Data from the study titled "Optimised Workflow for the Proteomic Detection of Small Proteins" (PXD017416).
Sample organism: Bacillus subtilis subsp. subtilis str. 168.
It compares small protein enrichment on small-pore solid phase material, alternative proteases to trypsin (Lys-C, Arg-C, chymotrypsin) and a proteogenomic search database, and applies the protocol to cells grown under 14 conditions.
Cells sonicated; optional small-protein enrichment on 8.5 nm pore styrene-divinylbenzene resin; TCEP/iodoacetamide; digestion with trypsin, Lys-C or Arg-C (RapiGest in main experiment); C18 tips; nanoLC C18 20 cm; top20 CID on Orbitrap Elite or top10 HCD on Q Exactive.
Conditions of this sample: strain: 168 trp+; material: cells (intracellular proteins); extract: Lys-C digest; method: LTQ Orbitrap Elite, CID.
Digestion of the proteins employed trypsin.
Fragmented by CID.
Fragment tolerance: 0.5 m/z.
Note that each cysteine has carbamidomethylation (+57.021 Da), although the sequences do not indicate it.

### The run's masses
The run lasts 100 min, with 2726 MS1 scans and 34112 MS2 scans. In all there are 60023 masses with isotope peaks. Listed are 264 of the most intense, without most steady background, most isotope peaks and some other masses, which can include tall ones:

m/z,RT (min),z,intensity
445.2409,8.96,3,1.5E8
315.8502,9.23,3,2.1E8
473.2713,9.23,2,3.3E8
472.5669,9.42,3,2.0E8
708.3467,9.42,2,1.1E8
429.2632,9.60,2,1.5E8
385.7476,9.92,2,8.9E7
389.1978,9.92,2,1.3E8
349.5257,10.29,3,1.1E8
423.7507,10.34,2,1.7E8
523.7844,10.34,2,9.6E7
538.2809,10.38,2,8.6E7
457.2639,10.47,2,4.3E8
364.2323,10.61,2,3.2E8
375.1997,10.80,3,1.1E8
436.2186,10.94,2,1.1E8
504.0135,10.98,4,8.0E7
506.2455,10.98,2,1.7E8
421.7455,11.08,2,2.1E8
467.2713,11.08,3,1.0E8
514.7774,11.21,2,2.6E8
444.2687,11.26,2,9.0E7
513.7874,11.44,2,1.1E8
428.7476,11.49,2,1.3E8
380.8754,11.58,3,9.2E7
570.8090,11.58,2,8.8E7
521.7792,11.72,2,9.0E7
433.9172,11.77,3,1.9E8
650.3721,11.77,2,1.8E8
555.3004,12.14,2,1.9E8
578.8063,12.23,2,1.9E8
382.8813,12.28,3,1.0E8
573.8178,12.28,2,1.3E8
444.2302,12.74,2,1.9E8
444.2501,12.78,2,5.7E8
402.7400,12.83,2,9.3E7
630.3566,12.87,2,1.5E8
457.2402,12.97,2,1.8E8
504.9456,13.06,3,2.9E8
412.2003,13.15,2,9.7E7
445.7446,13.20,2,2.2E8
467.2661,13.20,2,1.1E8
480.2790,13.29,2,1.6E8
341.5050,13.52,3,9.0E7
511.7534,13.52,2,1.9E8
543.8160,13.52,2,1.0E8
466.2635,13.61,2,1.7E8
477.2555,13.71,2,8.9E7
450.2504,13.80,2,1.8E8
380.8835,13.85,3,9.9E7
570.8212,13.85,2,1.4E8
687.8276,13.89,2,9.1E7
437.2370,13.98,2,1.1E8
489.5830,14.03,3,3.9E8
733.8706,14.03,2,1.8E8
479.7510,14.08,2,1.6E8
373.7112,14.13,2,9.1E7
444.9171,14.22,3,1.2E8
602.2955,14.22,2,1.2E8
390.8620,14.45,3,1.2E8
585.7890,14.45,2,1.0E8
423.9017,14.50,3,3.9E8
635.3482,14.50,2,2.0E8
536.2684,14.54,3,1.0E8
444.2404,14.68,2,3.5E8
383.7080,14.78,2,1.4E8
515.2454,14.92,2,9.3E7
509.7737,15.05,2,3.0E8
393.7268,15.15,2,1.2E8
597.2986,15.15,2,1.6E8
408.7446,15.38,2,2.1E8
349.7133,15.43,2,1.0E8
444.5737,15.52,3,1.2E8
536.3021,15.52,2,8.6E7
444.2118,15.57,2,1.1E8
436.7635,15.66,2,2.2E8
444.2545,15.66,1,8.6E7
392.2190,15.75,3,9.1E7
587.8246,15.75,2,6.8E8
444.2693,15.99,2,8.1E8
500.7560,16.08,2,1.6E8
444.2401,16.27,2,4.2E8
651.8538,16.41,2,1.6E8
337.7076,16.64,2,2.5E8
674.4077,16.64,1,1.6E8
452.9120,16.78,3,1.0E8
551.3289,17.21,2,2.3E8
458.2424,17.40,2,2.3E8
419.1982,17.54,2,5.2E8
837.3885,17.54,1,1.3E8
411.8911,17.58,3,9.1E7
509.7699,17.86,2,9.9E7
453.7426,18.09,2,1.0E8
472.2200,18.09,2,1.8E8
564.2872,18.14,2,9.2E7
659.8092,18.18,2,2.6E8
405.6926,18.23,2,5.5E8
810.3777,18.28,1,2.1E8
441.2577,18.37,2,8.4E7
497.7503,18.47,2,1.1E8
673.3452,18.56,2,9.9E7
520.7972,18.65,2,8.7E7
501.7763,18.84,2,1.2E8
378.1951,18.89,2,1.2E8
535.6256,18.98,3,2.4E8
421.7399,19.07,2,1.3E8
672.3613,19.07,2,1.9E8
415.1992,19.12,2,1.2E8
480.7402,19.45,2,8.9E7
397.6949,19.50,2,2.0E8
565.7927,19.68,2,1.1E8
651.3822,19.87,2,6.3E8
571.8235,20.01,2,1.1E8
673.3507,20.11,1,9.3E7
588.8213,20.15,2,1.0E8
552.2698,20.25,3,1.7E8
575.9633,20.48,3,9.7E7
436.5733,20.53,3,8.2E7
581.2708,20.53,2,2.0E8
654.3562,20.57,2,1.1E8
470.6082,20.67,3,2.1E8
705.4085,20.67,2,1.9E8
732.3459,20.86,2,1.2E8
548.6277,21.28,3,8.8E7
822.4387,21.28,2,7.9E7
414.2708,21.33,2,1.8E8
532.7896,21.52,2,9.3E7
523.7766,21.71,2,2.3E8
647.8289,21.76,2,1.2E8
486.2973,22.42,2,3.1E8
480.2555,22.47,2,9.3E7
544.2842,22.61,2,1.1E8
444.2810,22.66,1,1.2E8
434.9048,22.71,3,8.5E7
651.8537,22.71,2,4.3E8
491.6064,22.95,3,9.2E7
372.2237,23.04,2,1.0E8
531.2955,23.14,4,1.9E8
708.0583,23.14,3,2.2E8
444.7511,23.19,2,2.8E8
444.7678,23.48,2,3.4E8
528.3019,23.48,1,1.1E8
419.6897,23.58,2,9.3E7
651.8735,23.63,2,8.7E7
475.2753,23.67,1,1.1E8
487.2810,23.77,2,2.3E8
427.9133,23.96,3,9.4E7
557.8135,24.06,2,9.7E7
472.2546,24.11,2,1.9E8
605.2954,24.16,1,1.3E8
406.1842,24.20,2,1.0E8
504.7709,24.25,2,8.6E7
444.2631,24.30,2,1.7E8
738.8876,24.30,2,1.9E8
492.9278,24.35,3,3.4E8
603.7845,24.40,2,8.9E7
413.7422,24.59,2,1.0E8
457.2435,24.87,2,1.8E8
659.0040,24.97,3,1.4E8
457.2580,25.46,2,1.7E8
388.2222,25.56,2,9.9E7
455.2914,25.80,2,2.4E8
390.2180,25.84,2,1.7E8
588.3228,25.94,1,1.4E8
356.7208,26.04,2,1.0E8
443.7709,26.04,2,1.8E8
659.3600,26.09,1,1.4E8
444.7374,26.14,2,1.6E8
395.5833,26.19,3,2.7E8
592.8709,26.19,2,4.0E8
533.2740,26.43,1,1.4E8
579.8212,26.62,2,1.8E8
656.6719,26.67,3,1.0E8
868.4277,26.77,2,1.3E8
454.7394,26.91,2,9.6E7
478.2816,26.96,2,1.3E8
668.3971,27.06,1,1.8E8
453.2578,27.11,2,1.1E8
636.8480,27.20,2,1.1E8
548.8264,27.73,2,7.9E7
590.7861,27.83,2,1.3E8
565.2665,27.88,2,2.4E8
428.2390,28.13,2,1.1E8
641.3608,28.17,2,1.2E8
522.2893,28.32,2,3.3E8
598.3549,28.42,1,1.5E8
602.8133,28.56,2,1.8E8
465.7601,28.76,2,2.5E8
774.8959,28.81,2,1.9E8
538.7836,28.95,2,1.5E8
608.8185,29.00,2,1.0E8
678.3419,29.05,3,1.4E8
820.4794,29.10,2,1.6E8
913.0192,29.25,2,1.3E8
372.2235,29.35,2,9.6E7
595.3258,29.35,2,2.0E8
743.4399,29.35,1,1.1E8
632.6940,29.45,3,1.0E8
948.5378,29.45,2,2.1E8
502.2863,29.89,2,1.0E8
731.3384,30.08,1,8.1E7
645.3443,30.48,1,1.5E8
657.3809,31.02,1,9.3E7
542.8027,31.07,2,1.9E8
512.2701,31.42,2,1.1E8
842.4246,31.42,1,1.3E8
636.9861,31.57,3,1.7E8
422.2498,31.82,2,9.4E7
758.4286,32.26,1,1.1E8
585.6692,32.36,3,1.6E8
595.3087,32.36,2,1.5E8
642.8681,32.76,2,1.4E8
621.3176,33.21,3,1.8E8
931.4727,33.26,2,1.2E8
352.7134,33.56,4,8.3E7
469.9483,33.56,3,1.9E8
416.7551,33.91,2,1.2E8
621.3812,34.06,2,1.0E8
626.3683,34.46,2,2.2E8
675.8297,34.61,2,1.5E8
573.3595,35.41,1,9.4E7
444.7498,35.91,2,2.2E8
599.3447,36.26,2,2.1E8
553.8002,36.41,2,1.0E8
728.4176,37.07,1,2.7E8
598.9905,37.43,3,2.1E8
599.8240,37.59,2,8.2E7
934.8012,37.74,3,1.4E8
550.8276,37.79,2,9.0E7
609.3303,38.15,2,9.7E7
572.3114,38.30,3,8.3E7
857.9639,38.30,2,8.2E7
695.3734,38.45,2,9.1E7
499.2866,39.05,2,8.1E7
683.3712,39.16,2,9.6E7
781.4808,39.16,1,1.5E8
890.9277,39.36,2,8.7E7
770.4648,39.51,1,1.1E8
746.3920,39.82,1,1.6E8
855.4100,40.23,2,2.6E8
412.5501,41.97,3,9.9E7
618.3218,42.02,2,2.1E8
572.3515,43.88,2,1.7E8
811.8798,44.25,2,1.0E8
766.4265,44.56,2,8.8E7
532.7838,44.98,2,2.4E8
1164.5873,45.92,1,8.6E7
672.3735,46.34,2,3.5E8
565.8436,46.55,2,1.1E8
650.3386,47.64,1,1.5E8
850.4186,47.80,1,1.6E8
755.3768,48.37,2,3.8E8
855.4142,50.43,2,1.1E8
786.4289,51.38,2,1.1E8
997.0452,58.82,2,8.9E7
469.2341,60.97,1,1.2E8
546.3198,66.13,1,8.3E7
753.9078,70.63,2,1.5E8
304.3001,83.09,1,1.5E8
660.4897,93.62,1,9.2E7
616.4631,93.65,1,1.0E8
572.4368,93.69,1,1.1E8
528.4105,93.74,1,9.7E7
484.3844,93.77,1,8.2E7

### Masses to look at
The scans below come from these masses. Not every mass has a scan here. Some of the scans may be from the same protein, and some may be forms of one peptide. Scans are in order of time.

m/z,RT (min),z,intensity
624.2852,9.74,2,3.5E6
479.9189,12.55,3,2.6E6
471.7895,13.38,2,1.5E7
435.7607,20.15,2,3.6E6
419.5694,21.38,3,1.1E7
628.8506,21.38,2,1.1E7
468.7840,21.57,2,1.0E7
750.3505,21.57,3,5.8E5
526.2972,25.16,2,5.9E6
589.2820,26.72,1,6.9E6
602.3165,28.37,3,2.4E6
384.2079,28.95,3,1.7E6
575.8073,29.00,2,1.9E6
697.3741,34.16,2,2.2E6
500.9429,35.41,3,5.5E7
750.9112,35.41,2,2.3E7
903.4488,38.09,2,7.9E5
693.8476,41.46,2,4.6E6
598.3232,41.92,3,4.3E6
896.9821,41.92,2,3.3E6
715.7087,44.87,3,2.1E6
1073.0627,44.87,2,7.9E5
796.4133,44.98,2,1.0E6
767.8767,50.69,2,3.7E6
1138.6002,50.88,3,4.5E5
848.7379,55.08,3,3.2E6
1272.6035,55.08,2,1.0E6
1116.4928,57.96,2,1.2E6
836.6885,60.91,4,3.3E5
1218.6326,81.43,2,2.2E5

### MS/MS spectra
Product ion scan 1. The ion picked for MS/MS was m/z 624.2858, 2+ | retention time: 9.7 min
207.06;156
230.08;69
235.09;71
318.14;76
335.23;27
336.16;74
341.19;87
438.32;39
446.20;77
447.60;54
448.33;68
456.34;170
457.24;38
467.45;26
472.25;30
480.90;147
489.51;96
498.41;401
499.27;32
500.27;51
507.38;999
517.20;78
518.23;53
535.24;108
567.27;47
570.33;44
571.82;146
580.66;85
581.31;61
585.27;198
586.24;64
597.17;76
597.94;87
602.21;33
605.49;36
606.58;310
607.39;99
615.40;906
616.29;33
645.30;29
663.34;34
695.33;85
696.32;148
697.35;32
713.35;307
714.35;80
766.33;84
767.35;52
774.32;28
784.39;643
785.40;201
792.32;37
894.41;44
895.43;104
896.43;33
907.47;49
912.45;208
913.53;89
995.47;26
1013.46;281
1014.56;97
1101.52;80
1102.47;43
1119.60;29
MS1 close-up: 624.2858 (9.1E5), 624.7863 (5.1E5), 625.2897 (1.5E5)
Candidates, best first: {"SFTQAQEDGHK": "confident"}
Protein: Ketol-acid reductoisomerase (NADP(+)) (ilvC, P37253)
Peak annotations:
507.38  y9++
615.40  p-H2O++
784.39  y7
498.41  y9-H2O++
713.35  y6
1013.46  y9
912.45  y8
785.40  y7 isotope
585.27  y5
456.34  y4
207.06  a2
696.32  y6-NH3
571.82  y10-H2O++
535.24  b5
895.43  y8-NH3
1014.56  y9 isotope
913.53  y8 isotope
341.19  y3
695.33  y6-H2O
580.66  y10++
766.33  y7-H2O
1101.52  b10
714.35  y6 isotope
517.20  b5-H2O
446.20  b4-H2O
318.14  b3-H2O
336.16  b3
235.09  b2
586.24  y5 isotope
907.47  b8
567.27  y5-H2O
894.41  y8-H2O
1102.47  b10 isotope
438.32  y4-H2O
457.24  y4 isotope
792.32  b7
663.34  b6
896.43  y8-NH3 isotope
697.35  y6-NH3 isotope
645.30  b6-H2O
774.32  b7-H2O
995.47  y9-H2O

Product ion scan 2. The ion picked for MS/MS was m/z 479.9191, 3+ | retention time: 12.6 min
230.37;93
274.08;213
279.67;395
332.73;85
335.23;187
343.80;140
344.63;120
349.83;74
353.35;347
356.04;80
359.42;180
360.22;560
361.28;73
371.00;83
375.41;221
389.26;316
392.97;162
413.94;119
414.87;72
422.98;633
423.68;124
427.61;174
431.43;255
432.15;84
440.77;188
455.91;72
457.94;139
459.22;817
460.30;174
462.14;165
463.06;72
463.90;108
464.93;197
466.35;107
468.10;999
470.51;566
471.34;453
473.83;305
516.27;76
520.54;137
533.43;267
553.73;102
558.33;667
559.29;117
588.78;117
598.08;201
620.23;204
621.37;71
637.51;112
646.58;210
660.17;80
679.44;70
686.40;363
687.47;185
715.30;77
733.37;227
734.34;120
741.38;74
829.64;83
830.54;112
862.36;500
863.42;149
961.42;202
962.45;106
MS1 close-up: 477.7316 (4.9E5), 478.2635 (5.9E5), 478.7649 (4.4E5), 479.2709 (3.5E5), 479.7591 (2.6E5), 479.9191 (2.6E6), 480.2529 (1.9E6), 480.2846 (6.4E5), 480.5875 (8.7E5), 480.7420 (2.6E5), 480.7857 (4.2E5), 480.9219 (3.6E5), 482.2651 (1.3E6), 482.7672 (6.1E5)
Candidates, best first: {"ENEHQIEVVGRK": "confident"}
Protein: Ketol-acid reductoisomerase (NADP(+)) (ilvC, P37253)
Peak annotations:
459.22  y4
558.33  y5
360.22  y3
279.67  y5++
473.83  p-H2O+++
533.43  y9++
620.23  b5-H2O
961.42  b8-H2O
598.08  y10++
464.93  y8++
440.77  b7++
460.30  y4 isotope
559.29  y5 isotope
637.51  b11-H2O++
962.45  b8-H2O isotope
356.04  b3-NH3 or y9+++
361.28  y3 isotope
455.91  y8-H2O++
621.37  b5-H2O isotope

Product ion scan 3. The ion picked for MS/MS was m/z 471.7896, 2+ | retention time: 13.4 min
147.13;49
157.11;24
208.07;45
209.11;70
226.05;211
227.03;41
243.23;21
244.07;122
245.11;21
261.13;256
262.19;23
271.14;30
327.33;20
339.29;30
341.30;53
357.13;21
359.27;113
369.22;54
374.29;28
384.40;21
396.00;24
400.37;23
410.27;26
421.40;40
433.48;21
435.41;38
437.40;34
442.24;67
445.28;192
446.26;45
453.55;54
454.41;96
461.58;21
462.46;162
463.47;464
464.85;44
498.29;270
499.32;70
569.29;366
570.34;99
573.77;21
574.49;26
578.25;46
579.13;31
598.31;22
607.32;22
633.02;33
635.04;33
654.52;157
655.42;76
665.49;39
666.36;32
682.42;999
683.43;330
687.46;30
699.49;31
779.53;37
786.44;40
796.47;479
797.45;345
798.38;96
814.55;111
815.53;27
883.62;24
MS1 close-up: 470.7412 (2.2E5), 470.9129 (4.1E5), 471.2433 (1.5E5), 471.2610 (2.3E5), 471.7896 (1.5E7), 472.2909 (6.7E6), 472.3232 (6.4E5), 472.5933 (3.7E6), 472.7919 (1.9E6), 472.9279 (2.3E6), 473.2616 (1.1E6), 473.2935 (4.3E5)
Candidates, best first: {"RVLEAINK": "confident"}
Protein: Chemotaxis protein CheY (cheY, P24072)
Peak annotations:
682.42  b6
796.47  b7
569.29  b5
683.43  b6 isotope
498.29  b4
261.13  y2
445.28  y4
654.52  a6
244.07  y2-NH3
570.34  b5 isotope
499.32  b4 isotope
369.22  b3
341.30  a3
147.13  y1
446.26  y4 isotope
786.44  y7
687.46  y6
374.29  y3
243.23  y2-H2O

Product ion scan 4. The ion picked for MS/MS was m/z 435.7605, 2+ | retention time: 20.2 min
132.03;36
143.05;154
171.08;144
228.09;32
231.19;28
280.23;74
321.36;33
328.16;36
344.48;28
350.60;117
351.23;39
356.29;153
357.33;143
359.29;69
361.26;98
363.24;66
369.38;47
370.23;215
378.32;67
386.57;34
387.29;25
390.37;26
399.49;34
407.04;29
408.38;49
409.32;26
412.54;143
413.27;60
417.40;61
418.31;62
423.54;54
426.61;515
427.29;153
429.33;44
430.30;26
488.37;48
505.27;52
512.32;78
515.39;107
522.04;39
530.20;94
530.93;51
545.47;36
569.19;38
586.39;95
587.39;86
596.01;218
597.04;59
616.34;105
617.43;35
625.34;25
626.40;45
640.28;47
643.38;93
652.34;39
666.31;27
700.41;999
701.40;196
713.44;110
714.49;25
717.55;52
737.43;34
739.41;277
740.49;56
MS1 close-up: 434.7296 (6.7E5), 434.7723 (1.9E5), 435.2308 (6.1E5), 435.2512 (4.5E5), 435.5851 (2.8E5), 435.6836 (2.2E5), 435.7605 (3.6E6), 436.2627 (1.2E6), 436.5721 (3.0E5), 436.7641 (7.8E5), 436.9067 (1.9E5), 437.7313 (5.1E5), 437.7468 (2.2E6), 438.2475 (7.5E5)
Candidates, best first: {"GIGGARAGVL": "confident"}
Protein: Ketol-acid reductoisomerase (NADP(+)) (ilvC, P37253)
Peak annotations:
700.41  y8
426.61  p-H2O++
739.41  b9
370.23  b9++
701.40  y8 isotope
143.05  a2
356.29  b5
171.08  b2
515.39  y5
586.39  y6
643.38  y7
512.32  b6
359.29  y4
740.49  b9 isotope
640.28  b8
626.40  y7-NH3
132.03  y1
228.09  b3
231.19  y2

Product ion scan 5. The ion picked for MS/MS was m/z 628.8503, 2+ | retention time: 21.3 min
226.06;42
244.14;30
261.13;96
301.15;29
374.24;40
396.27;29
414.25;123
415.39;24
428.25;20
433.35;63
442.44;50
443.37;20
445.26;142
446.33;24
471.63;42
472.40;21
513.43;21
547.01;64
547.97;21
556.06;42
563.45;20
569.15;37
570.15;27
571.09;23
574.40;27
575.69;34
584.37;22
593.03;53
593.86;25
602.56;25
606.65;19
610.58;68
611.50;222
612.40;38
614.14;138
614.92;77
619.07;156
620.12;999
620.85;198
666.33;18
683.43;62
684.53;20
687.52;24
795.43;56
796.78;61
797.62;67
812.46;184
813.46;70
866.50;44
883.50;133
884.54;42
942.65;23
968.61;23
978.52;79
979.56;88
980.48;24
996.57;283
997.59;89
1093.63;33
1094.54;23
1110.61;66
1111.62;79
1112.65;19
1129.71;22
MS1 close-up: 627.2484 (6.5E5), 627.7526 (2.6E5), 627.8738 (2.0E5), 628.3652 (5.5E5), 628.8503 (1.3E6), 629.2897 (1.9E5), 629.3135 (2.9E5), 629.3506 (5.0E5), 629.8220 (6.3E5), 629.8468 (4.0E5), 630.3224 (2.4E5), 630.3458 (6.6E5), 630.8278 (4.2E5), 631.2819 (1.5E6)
Compared with scan 3, the neutral mass is about 314.12 Da heavier. Shared peaks include that scan's y2, y3, y4 and y6. Shifted by that mass: that scan's b3 to 683.43 (b6 here), b4 to 812.46 (b7 here), b5 to 883.50 (b8 here), b6 to 996.57 (b9 here).
Candidates, best first: {"QADRVLEAINK": "confident"}
Protein: Chemotaxis protein CheY (cheY, P24072)
Peak annotations:
620.12  p-H2O++
996.57  b9
812.46  b7
445.26  y4
883.50  b8
261.13  y2
997.59  b9 isotope
979.56  b9-NH3
1111.62  y10-NH3
978.52  b9-H2O
813.46  b7 isotope
683.43  b6
795.43  b7-NH3
866.50  b8-NH3
884.54  b8 isotope
374.24  y3
1093.63  b10-NH3
244.14  y2-NH3
574.40  y5
687.52  y6
980.48  b9-NH3 isotope
446.33  y4 isotope
1094.54  b10-NH3 isotope
968.61  a9
942.65  y8
428.25  y4-NH3
684.53  b6 isotope
1112.65  y10-NH3 isotope
666.33  b6-NH3

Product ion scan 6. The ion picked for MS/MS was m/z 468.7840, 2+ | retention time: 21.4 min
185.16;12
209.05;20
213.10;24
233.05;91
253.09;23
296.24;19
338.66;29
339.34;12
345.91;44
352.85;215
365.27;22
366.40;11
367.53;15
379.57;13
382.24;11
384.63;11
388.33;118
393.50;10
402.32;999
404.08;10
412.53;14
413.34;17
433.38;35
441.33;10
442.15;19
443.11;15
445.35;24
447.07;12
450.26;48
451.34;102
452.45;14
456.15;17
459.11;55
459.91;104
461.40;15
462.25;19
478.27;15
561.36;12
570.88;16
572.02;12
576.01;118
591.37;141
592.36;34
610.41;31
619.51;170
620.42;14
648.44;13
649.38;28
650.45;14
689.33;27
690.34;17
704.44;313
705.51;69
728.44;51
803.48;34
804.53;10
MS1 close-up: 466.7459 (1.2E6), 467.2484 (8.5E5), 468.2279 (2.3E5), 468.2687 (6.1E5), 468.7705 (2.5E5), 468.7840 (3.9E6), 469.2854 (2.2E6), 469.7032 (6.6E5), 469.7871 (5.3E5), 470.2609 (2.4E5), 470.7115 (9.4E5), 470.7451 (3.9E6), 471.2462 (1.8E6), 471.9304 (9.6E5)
Candidates, best first: {"AHRILIVD": "confident"}
Protein: Chemotaxis protein CheY (cheY, P24072)
Peak annotations:
402.32  b7++
704.44  b6
352.85  b6++
591.37  b5
459.91  p-H2O++
233.05  y2
705.51  b6 isotope
459.11  y4
728.44  y6
450.26  a4
433.38  y7++
803.48  b7
592.36  b5 isotope
804.53  b7 isotope

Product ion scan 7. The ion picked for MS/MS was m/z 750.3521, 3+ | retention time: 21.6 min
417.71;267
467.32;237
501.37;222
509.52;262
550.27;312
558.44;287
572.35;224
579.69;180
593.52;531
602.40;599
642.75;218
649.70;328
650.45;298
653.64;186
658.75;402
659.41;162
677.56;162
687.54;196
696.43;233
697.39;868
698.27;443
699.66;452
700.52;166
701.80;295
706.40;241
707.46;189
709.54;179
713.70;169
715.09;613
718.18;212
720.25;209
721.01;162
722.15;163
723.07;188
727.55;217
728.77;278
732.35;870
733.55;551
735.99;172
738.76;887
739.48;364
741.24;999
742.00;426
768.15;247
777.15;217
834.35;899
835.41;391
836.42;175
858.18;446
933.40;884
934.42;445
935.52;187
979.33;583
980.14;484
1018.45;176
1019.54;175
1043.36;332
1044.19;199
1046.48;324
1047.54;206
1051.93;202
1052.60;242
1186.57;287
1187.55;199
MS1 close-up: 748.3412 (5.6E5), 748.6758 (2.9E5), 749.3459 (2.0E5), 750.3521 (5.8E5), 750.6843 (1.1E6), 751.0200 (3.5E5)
Candidates, best first: {"QYNETRENPAIVHFCGGEK": "probable"}
Protein: General stress protein A (gspA, P25148)
Peak annotations:
834.35  y7
933.40  y8
697.39  y6
602.40  b10++
979.33  y17++
858.18  y15++
934.42  y8 isotope
698.27  y6 isotope
658.75  b11++ or b17+++
835.41  y7 isotope
1046.48  y9
550.27  y5
417.71  y7++
467.32  y8++
777.15  b13++
1047.54  y9 isotope
1051.93  b18++ or y18-H2O++
1018.45  b8-NH3

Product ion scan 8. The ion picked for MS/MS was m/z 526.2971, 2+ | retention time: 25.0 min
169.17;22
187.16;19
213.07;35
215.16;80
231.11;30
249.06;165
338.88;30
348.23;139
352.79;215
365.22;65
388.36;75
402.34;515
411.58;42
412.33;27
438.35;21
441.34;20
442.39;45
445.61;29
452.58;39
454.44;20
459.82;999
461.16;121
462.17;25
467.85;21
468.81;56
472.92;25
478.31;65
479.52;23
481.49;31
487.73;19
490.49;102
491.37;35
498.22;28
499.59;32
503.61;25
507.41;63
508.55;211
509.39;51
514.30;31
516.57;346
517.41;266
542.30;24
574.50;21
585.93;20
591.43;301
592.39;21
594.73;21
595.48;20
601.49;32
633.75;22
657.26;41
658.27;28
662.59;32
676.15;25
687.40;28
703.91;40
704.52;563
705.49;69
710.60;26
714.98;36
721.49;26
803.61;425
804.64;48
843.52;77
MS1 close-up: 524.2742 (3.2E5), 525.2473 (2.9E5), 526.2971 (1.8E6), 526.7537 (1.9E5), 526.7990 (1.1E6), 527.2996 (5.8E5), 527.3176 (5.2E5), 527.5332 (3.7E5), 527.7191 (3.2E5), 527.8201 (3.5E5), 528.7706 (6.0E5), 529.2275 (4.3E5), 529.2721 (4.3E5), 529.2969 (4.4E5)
Compared with scan 6, the neutral mass is about 115.03 Da heavier. Recurring here: that scan's b5, b6, b6++, b7 and b7++. Shifted by that mass: scan 6's y6 to 843.52 (y7 here).
Candidates, best first: {"AHRILIVDD": "confident"}
Protein: Chemotaxis protein CheY (cheY, P24072)
Peak annotations:
459.82  b8++
704.52  b6
402.34  b7++
803.61  b7
591.43  b5
352.79  b6++
249.06  y2
348.23  b3-NH3 or y3
461.16  y4
843.52  y7
705.49  b6 isotope
478.31  b4
365.22  b3
804.64  b7 isotope
231.11  y2-H2O
462.17  y4 isotope
592.39  b5 isotope

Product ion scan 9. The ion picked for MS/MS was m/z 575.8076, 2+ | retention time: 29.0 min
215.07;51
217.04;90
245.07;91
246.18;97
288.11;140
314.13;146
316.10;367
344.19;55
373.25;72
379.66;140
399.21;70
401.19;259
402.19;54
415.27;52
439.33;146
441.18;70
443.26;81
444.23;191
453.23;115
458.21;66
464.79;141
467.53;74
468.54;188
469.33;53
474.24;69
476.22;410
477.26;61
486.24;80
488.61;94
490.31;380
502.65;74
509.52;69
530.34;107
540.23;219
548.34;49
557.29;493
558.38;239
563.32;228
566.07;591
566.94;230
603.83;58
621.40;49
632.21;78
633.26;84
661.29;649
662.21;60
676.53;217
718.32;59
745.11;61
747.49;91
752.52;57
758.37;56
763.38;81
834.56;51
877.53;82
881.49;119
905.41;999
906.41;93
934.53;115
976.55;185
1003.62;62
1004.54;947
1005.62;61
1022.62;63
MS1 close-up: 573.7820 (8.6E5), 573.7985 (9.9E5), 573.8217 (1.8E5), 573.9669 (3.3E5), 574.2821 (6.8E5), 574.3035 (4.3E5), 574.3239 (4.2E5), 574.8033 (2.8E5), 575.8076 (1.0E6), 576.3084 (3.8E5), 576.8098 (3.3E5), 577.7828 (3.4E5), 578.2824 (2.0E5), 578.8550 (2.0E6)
Candidates, best first: {"LREMMPFVK": "confident"}
Protein: Ketol-acid reductoisomerase (NADP(+)) (ilvC, P37253)
Peak annotations:
905.41  b7
1004.54  b8
661.29  b5
490.31  y4
976.55  a8
379.66  b6++
881.49  y7
453.23  b7++
530.34  b4
246.18  y2
906.41  b7 isotope
399.21  b3
441.18  y7++
1005.62  b8 isotope
662.21  b5 isotope
752.52  y6
758.37  b6
621.40  y5

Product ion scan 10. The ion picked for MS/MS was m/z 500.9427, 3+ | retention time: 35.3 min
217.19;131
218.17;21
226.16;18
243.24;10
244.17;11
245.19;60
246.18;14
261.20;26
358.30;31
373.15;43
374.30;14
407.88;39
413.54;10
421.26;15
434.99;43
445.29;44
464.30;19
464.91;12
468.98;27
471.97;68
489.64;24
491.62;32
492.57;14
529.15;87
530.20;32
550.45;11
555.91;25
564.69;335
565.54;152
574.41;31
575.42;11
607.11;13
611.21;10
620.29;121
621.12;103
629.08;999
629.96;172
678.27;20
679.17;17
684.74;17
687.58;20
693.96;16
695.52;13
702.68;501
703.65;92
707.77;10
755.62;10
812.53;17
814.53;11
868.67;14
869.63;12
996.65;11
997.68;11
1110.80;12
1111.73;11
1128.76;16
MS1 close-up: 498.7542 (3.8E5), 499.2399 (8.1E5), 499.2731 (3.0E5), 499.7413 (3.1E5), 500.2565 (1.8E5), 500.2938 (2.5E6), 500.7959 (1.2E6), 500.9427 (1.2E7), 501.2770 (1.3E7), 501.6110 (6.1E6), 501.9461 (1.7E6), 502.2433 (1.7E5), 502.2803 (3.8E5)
Relative to scan 5, the neutral mass is about 244.12 Da heavier. Recurring here: scan 5's y2, y4 and y5.
Candidates, best first: {"PFQADRVLEAINK": "confident"}
Protein: Chemotaxis protein CheY (cheY, P24072)
Peak annotations:
629.08  y11++
702.68  y12++
564.69  b10++ or y10++
217.19  a2
529.15  b9++ or y9++
471.97  y8++
245.19  b2
445.29  y4
373.15  b3
407.88  b7++
574.41  y5
358.30  b6++
468.98  y12+++
261.20  y2
575.42  y5 isotope

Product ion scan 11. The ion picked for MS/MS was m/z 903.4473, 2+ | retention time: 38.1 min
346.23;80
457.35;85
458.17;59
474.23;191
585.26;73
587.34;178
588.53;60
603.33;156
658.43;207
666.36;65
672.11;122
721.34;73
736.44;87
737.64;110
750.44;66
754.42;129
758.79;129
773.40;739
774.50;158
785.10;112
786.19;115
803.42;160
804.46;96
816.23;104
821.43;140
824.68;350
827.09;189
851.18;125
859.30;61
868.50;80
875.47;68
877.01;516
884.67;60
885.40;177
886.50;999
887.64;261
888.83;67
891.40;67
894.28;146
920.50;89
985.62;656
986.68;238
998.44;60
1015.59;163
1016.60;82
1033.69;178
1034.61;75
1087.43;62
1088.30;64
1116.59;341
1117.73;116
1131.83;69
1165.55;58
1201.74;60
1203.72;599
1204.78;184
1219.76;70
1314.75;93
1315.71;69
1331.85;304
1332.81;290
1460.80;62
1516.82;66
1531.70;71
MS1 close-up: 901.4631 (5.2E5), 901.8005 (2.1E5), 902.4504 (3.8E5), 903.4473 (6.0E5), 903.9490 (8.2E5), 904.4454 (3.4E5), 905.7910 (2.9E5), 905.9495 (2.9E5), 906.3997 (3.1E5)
Candidates, best first: {"SAMGQQSMVIDAIQAGAK": "confident"}
Protein: Chemotaxis protein CheY (cheY, P24072)
Peak annotations:
886.50  y9
773.40  y8
985.62  y10
1203.72  y12
824.68  y16++
1116.59  y11
1331.85  y13
887.64  y9 isotope
986.68  y10 isotope
658.43  y7
474.23  y5
1204.78  y12 isotope
587.34  y6
1033.69  b10
1015.59  b10-H2O
803.42  b8-H2O
774.50  y8 isotope
603.33  b6
894.28  p-H2O++
821.43  b8
851.18  y17-H2O++
1117.73  y11 isotope
1314.75  b13-H2O or y13-NH3
920.50  b9
457.35  b5-H2O or y5-NH3
346.23  y4
868.50  y9-H2O
1034.61  b10 isotope
585.26  b6-H2O
1531.70  b15
1219.76  b12
1516.82  y15
666.36  y13++
1460.80  b14
588.53  y6 isotope
1201.74  b12-H2O

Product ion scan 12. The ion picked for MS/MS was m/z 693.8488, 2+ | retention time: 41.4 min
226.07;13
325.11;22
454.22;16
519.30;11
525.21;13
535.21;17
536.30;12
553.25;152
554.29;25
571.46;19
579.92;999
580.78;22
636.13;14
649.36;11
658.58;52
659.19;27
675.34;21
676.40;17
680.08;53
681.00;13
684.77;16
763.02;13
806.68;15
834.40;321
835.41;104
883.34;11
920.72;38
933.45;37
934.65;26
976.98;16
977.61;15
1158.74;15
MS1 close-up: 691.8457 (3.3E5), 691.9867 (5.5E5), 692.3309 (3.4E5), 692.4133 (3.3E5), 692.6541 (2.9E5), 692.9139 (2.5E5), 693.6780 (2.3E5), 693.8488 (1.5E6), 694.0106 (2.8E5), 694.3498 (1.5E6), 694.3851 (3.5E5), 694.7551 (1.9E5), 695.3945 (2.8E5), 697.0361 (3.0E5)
Candidates, best first: {"DLPQVPAFQDEK": "probable"}
Protein: Putative lipoprotein YvcA (yvcA, O06965)
Peak annotations:
579.92  y10++
834.40  y7
553.25  b5
835.41  y7 isotope
933.45  y8
554.29  b5 isotope
454.22  b4

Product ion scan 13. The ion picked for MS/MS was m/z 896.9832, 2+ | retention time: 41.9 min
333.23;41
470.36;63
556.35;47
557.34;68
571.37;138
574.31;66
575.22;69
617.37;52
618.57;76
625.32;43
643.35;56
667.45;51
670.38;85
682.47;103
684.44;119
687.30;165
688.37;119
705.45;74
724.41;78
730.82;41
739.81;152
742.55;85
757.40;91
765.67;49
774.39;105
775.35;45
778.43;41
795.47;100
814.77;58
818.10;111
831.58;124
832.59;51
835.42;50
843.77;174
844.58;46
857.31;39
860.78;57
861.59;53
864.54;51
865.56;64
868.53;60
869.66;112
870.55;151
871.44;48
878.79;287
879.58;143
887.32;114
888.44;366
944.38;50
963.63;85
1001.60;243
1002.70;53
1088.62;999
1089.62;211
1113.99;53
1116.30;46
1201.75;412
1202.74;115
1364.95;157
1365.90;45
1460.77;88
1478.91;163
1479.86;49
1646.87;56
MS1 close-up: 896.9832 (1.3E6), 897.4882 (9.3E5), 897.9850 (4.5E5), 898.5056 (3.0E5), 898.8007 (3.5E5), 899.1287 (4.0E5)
Candidates, best first: {"GTGVNYISLGFLTHSVK": "confident"}
Protein: Probable nicotinate-nucleotide pyrophosphorylase [carboxylating] (nadC, P39666)
Peak annotations:
1088.62  y10
1201.75  y11
1001.60  y9
1089.62  y10 isotope
687.30  b7-H2O
1478.91  y13
1364.95  y12
739.81  y13++
870.55  y8-H2O
571.37  y5
831.58  y7
684.44  y6
1202.74  y11 isotope
818.10  y15++
774.39  b8-H2O
1460.77  b14
705.45  b7
575.22  b6-NH3
574.31  b6-H2O
470.36  y4
868.53  y16++
1646.87  b16
1002.70  y9 isotope
667.45  y6-NH3
832.59  y7 isotope
944.38  b10-H2O
1479.86  y13 isotope
1365.90  y12 isotope
333.23  y3

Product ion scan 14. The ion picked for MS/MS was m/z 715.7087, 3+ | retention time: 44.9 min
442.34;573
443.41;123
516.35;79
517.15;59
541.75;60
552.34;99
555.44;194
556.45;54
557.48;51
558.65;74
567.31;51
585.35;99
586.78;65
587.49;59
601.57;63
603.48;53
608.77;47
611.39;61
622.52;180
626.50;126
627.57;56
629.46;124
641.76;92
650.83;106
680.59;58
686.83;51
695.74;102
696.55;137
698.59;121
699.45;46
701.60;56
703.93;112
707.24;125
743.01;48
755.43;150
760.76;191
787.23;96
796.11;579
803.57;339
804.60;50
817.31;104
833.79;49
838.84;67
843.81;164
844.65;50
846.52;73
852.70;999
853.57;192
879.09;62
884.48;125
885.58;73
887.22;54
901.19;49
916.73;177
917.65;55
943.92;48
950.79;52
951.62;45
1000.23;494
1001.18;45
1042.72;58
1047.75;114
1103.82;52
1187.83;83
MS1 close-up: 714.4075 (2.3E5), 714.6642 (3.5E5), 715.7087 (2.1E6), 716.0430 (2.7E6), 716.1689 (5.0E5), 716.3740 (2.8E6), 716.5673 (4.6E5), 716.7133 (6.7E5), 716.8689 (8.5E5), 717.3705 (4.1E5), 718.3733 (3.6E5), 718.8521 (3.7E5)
Candidates, best first: {"EGYRNILDAASAEEAIPVVK": "confident"}
Protein: Transcriptional regulatory protein YvrH (yvrH, P94504)
Peak annotations:
852.70  b16++
796.11  b15++
442.34  y4
1000.23  b19++
555.44  y5
760.76  b14++
622.52  b12-H2O++
755.43  y7
626.50  y6
884.48  y8
707.24  y14++
443.41  y4 isotope
650.83  y13++
695.74  b13++
552.34  b10++
846.52  b7
885.58  y8 isotope
1042.72  y10
627.57  y6 isotope
556.45  y5 isotope
901.19  b17++

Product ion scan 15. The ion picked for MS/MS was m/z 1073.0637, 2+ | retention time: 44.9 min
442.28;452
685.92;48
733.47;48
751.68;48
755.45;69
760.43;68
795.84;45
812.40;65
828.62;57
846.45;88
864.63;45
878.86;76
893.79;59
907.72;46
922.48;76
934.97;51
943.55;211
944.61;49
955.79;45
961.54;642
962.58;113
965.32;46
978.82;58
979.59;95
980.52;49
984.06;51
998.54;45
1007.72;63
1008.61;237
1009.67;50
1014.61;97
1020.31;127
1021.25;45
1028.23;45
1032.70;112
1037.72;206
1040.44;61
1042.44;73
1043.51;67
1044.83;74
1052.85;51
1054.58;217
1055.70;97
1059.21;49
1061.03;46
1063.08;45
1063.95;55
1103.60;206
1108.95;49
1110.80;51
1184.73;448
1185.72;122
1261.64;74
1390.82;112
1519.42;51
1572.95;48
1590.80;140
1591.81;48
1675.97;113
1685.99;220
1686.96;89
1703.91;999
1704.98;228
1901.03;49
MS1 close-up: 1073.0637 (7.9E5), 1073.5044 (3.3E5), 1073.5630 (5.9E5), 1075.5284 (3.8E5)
The same neutral mass as scan 14, at another charge and at about the same time. Shared peaks include scan 14's b7, b14++, y4 and y7.
Candidates, best first: {"EGYRNILDAASAEEAIPVVK": "confident"}
Protein: Transcriptional regulatory protein YvrH (yvrH, P94504)
Peak annotations:
1703.91  b16
961.54  b8
442.28  y4
1184.73  y12
1008.61  y19++
1704.98  b16 isotope
1685.99  b16-H2O
943.55  b8-H2O
1103.60  b10
1590.80  b15
1185.72  y12 isotope
962.58  b8 isotope
1675.97  a16
1032.70  b9
1390.82  b13
1014.61  b9-H2O
1686.96  b16-H2O isotope
846.45  b7
1261.64  b12
755.45  y7
760.43  b14++
828.62  b7-H2O
733.47  b6
1591.81  b15 isotope
955.79  y9

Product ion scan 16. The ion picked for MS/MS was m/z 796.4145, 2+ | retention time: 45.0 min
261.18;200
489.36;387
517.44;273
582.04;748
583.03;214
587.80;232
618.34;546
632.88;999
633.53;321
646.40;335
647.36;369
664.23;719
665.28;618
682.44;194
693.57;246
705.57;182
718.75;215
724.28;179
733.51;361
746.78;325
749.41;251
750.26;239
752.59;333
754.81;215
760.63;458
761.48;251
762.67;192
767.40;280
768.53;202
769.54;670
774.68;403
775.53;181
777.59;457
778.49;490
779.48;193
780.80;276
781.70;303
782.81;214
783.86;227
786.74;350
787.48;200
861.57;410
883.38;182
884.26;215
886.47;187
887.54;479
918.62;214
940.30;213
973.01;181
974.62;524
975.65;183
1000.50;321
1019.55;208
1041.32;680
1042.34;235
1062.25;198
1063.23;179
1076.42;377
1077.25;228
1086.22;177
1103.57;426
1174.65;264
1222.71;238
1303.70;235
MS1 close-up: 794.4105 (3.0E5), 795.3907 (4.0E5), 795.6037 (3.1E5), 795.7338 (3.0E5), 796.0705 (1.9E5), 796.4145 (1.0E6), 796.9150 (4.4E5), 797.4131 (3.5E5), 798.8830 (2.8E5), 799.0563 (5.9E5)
Candidates, best first: no confident match

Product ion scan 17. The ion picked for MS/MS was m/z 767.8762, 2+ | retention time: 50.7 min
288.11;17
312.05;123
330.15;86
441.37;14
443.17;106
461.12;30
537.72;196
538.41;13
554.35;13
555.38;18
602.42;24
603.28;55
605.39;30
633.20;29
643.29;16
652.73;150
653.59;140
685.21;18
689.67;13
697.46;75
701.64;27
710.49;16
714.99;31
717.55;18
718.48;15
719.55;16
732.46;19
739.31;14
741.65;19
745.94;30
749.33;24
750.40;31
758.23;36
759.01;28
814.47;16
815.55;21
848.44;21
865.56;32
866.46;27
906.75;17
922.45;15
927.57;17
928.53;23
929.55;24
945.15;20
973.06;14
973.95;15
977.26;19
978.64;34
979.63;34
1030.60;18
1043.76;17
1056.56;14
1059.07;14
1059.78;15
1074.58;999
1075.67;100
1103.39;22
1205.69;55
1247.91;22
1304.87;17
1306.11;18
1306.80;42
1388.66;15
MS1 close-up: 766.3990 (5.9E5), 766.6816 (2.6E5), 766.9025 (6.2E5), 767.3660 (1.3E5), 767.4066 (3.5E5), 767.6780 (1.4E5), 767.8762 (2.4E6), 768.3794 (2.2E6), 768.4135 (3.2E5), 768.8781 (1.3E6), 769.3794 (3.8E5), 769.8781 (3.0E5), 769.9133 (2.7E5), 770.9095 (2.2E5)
Candidates, best first: {"DITMPEMDGITALK": "confident"}
Protein: Chemotaxis protein CheY (cheY, P24072)
Peak annotations:
1074.58  y10
537.72  y10++
312.05  b3-H2O
443.17  b4-H2O
1075.67  y10 isotope
330.15  b3
603.28  y11++
1205.69  y11
1306.80  y12
461.12  b4
602.42  y6
1103.39  b10
848.44  y8

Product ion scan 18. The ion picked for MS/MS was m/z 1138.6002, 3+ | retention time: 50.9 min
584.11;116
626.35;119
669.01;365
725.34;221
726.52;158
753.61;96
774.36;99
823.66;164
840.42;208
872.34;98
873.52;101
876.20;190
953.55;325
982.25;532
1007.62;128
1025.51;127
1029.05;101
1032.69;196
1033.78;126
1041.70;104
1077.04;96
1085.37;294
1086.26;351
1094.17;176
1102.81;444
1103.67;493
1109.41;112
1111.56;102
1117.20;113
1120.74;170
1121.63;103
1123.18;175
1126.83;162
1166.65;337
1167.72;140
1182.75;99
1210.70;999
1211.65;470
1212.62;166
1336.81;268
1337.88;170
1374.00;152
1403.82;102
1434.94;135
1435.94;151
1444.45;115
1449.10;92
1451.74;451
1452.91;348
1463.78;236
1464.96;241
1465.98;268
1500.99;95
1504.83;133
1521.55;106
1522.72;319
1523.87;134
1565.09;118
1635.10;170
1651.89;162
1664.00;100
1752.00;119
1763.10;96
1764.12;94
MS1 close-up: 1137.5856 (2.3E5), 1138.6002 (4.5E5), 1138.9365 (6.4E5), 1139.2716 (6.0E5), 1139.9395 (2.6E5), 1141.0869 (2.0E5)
Candidates, best first: {"LSPNVANITEIALAIEEAGADGLTMINTLIGMR picked at isotope +2": "unlikely", "LSPNVANITEIALAIEEAGADGLTMIN[Deamidated]TLIGMR picked at isotope +1": "unlikely"}
Protein: Dihydroorotate dehydrogenase B (NAD(+)), catalytic subunit (pyrD, P25996), if the peptide is right
Peak annotations for the first candidate:
1451.74  y28++
669.01  b13++
1086.26  y21-H2O++
1336.81  b13
1123.18  b23-H2O++
1337.88  b13 isotope
1435.94  y13 isotope
1434.94  y13
1182.75  b24++
753.61  y14++
1500.99  y29++

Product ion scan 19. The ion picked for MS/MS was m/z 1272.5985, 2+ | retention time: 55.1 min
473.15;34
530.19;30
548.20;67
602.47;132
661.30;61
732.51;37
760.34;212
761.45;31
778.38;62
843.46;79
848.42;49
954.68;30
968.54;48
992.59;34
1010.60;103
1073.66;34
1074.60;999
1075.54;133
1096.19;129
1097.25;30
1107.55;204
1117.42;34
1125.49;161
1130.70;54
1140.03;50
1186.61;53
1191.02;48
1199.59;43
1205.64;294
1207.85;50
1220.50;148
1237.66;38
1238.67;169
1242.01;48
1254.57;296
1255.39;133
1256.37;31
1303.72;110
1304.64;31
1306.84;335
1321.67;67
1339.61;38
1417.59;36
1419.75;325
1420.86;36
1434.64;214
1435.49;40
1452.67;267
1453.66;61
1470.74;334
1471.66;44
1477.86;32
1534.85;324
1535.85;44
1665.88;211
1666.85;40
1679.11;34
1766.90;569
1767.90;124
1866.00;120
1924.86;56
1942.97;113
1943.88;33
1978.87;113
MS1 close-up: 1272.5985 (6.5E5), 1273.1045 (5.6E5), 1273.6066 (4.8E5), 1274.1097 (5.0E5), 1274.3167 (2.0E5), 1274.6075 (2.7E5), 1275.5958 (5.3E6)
Relative to scan 17, this peptide measures about 1009.44 Da heavier. The peaks in common include scan 17's y6, y8, y10, y11 and y12. Moved by the same mass: scan 17's b3 to 1339.61 (b12 here), b4 to 1470.74 (b13 here).
Candidates, best first: {"EHSPDLVTMDITMPEMDGITALK": "confident"}
Protein: Chemotaxis protein CheY (cheY, P24072)
Peak annotations:
1074.60  y10
1766.90  y16
1306.84  y12
1470.74  b13
1419.75  y13
1534.85  y14
1205.64  y11
1452.67  b13-H2O
760.34  b7-H2O
1665.88  y15
1107.55  b10-H2O
1238.67  b11
1125.49  b10
1220.50  b11-H2O
1075.54  y10 isotope
602.47  y6
1096.19  y20++
1767.90  y16 isotope
1866.00  y17
1942.97  b17
1978.87  y18
1010.60  b9
1321.67  b12-H2O
548.20  b5-H2O
778.38  b7
1453.66  b13-H2O isotope
661.30  b6-H2O
1924.86  b17-H2O
1130.70  y21-H2O++
848.42  y8
1471.66  b13 isotope
1535.85  y14 isotope
1666.85  y15 isotope
1339.61  b12
1420.86  y13 isotope
992.59  b9-H2O
1943.88  b17 isotope

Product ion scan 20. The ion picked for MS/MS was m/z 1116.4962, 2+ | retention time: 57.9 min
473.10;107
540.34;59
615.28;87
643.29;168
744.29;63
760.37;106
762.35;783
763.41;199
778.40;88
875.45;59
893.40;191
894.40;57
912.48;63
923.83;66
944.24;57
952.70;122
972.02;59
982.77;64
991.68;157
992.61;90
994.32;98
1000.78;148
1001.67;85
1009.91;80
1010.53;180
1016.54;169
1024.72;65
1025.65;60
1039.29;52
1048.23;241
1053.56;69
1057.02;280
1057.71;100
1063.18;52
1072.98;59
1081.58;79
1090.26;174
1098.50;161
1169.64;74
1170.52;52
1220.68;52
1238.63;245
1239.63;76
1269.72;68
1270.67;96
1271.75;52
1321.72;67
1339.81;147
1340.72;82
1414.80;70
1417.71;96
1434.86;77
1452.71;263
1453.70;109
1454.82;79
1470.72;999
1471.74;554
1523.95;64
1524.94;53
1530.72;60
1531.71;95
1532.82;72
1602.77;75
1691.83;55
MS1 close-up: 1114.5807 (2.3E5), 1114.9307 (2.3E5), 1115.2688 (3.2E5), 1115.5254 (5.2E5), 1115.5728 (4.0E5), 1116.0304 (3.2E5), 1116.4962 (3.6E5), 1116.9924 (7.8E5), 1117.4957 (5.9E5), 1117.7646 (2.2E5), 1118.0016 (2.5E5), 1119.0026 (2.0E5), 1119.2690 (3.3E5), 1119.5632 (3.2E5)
Against scan 19, this peptide measures about 312.20 Da lighter. Recurring here: scan 19's b7, b9, b11, b12 and b13. Shifted by that mass: that scan's y10 to 762.35 (y7 here), y11 to 893.40 (y8 here).
Candidates, best first: {"EHSPDLVTMDITMPEMDGIT": "probable"}
Protein: Chemotaxis protein CheY (cheY, P24072)
Peak annotations:
1470.72  b13
762.35  y7
1471.74  b13 isotope
1057.02  b19++
1452.71  b13-H2O
1238.63  b11
763.41  y7 isotope
893.40  y8
1010.53  b9
1339.81  b12
1453.70  b13-H2O isotope
760.37  b7-H2O
778.40  b7
1340.72  b12 isotope
1239.63  b11 isotope
1321.72  b12-H2O
744.29  y7-H2O
972.02  b17++
875.45  y8-H2O
894.40  y8 isotope
1220.68  b11-H2O

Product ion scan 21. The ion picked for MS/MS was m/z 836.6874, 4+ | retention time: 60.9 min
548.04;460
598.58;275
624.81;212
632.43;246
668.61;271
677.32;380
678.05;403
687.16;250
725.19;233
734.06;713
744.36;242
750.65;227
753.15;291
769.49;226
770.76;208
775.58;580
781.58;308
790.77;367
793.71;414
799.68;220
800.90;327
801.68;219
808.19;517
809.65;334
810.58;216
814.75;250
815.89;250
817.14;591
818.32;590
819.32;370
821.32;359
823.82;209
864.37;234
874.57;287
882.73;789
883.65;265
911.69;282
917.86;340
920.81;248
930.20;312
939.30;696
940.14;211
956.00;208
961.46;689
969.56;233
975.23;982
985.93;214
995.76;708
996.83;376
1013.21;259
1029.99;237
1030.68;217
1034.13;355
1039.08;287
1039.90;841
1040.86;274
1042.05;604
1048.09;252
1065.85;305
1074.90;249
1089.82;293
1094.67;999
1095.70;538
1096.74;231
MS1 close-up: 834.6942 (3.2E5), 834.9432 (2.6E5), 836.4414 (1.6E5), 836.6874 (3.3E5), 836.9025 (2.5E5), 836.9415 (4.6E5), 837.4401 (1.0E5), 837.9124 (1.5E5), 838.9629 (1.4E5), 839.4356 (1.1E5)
Candidates, best first: {"IIEENHTKPEDVVQMLLSATPDLHAVFPAK picked at isotope +1": "possible", "IIEEN[Deamidated]HTKPEDVVQMLLSATPDLHAVFPAK": "unlikely", "IIEENHTKPEDVVQ[Deamidated]MLLSATPDLHAVFPAK": "unlikely"}
Protein: Chorismate mutase AroH (aroH, P19080)
Peak annotations for the first candidate:
1094.67  y10
882.73  b15++ or y8
995.76  b17++
939.30  b16++
817.14  b14++
1095.70  y10 isotope
793.71  y22+++
790.77  y15++
753.15  b13++
1039.08  b18++
1074.90  b19++
632.43  y6
969.56  y18++
769.49  y7

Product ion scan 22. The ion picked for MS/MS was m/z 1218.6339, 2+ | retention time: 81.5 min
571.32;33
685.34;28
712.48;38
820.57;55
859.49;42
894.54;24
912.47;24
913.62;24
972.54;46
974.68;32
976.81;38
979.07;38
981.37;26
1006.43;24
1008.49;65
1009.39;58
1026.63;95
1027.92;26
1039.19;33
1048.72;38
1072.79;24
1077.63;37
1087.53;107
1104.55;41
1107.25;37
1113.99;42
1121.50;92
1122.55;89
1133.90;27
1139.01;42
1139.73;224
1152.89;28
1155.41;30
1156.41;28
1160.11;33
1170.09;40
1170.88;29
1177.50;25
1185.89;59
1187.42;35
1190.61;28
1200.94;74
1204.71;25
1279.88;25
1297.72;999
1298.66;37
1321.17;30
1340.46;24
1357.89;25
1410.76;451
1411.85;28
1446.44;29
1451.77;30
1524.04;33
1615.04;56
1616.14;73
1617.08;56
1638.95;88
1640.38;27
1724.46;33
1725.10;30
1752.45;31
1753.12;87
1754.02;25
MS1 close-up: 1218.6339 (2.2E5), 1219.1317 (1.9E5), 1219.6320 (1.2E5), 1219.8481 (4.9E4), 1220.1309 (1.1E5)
Candidates, best first: {"DILNDINDILPLDLFSTETFK": "confident"}
Protein: Toxin YqcG (yqcG, P45942)
Peak annotations:
1297.72  y11
1410.76  y12
1139.73  b10
1087.53  y9
1026.63  b9
1121.50  b10-H2O
1638.95  y14
1753.12  y15
1008.49  b9-H2O
972.54  y8
859.49  y7
712.48  y6
1298.66  y11 isotope
1524.04  y13
571.32  b5
1725.10  b15
1411.85  y12 isotope
1754.02  y15 isotope
1279.88  y11-H2O

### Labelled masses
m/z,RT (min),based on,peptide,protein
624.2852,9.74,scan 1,SFTQAQEDGHK,ilvC
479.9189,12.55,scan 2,ENEHQIEVVGRK,ilvC
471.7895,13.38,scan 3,RVLEAINK,cheY
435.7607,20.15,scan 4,GIGGARAGVL,ilvC
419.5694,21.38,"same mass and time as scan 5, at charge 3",QADRVLEAINK,cheY
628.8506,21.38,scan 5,QADRVLEAINK,cheY
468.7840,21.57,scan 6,AHRILIVD,cheY
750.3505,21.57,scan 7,QYNETRENPAIVHFCGGEK,gspA
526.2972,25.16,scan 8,AHRILIVDD,cheY
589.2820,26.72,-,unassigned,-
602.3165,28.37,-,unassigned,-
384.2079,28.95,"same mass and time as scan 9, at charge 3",LREMMPFVK,ilvC
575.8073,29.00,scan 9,LREMMPFVK,ilvC
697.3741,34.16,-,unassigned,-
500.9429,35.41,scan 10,PFQADRVLEAINK,cheY
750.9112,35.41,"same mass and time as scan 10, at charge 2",PFQADRVLEAINK,cheY
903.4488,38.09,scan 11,SAMGQQSMVIDAIQAGAK,cheY
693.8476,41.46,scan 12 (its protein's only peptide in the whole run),DLPQVPAFQDEK,yvcA (rests on one peptide)
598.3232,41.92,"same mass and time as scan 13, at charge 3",GTGVNYISLGFLTHSVK,nadC
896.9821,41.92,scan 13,GTGVNYISLGFLTHSVK,nadC
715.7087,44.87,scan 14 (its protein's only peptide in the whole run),EGYRNILDAASAEEAIPVVK,yvrH (rests on one peptide)
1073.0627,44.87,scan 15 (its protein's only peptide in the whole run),EGYRNILDAASAEEAIPVVK,yvrH (rests on one peptide)
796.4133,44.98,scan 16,unassigned,-
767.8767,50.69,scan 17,DITMPEMDGITALK,cheY
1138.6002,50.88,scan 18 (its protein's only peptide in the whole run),LSPNVANITEIALAIEEAGADGLTMINTLIGMR picked at isotope +2 (only a guess),"pyrD, if the peptide is right (rests on one peptide)"
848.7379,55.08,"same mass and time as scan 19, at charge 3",EHSPDLVTMDITMPEMDGITALK,cheY
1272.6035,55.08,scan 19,EHSPDLVTMDITMPEMDGITALK,cheY
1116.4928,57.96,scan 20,EHSPDLVTMDITMPEMDGIT,cheY
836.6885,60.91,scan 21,IIEENHTKPEDVVQMLLSATPDLHAVFPAK picked at isotope +1 (modification uncertain),aroH
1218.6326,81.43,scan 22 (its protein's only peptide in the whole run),DILNDINDILPLDLFSTETFK,yqcG (rests on one peptide)

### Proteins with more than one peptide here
- Scans 1, 2, 4 and 9: 4 peptides of Ketol-acid reductoisomerase (NADP(+)) (ilvC, P37253). These scans cover residues 52-62, 170-179 and 308-328 of its 342 residues.
- Scans 3, 5, 6, 8, 10, 11, 17, 19 and 20: 9 peptides of Chemotaxis protein CheY (cheY, P24072). These scans cover residues 2-10, 45-67, 82-99 and 105-117 of its 120 residues.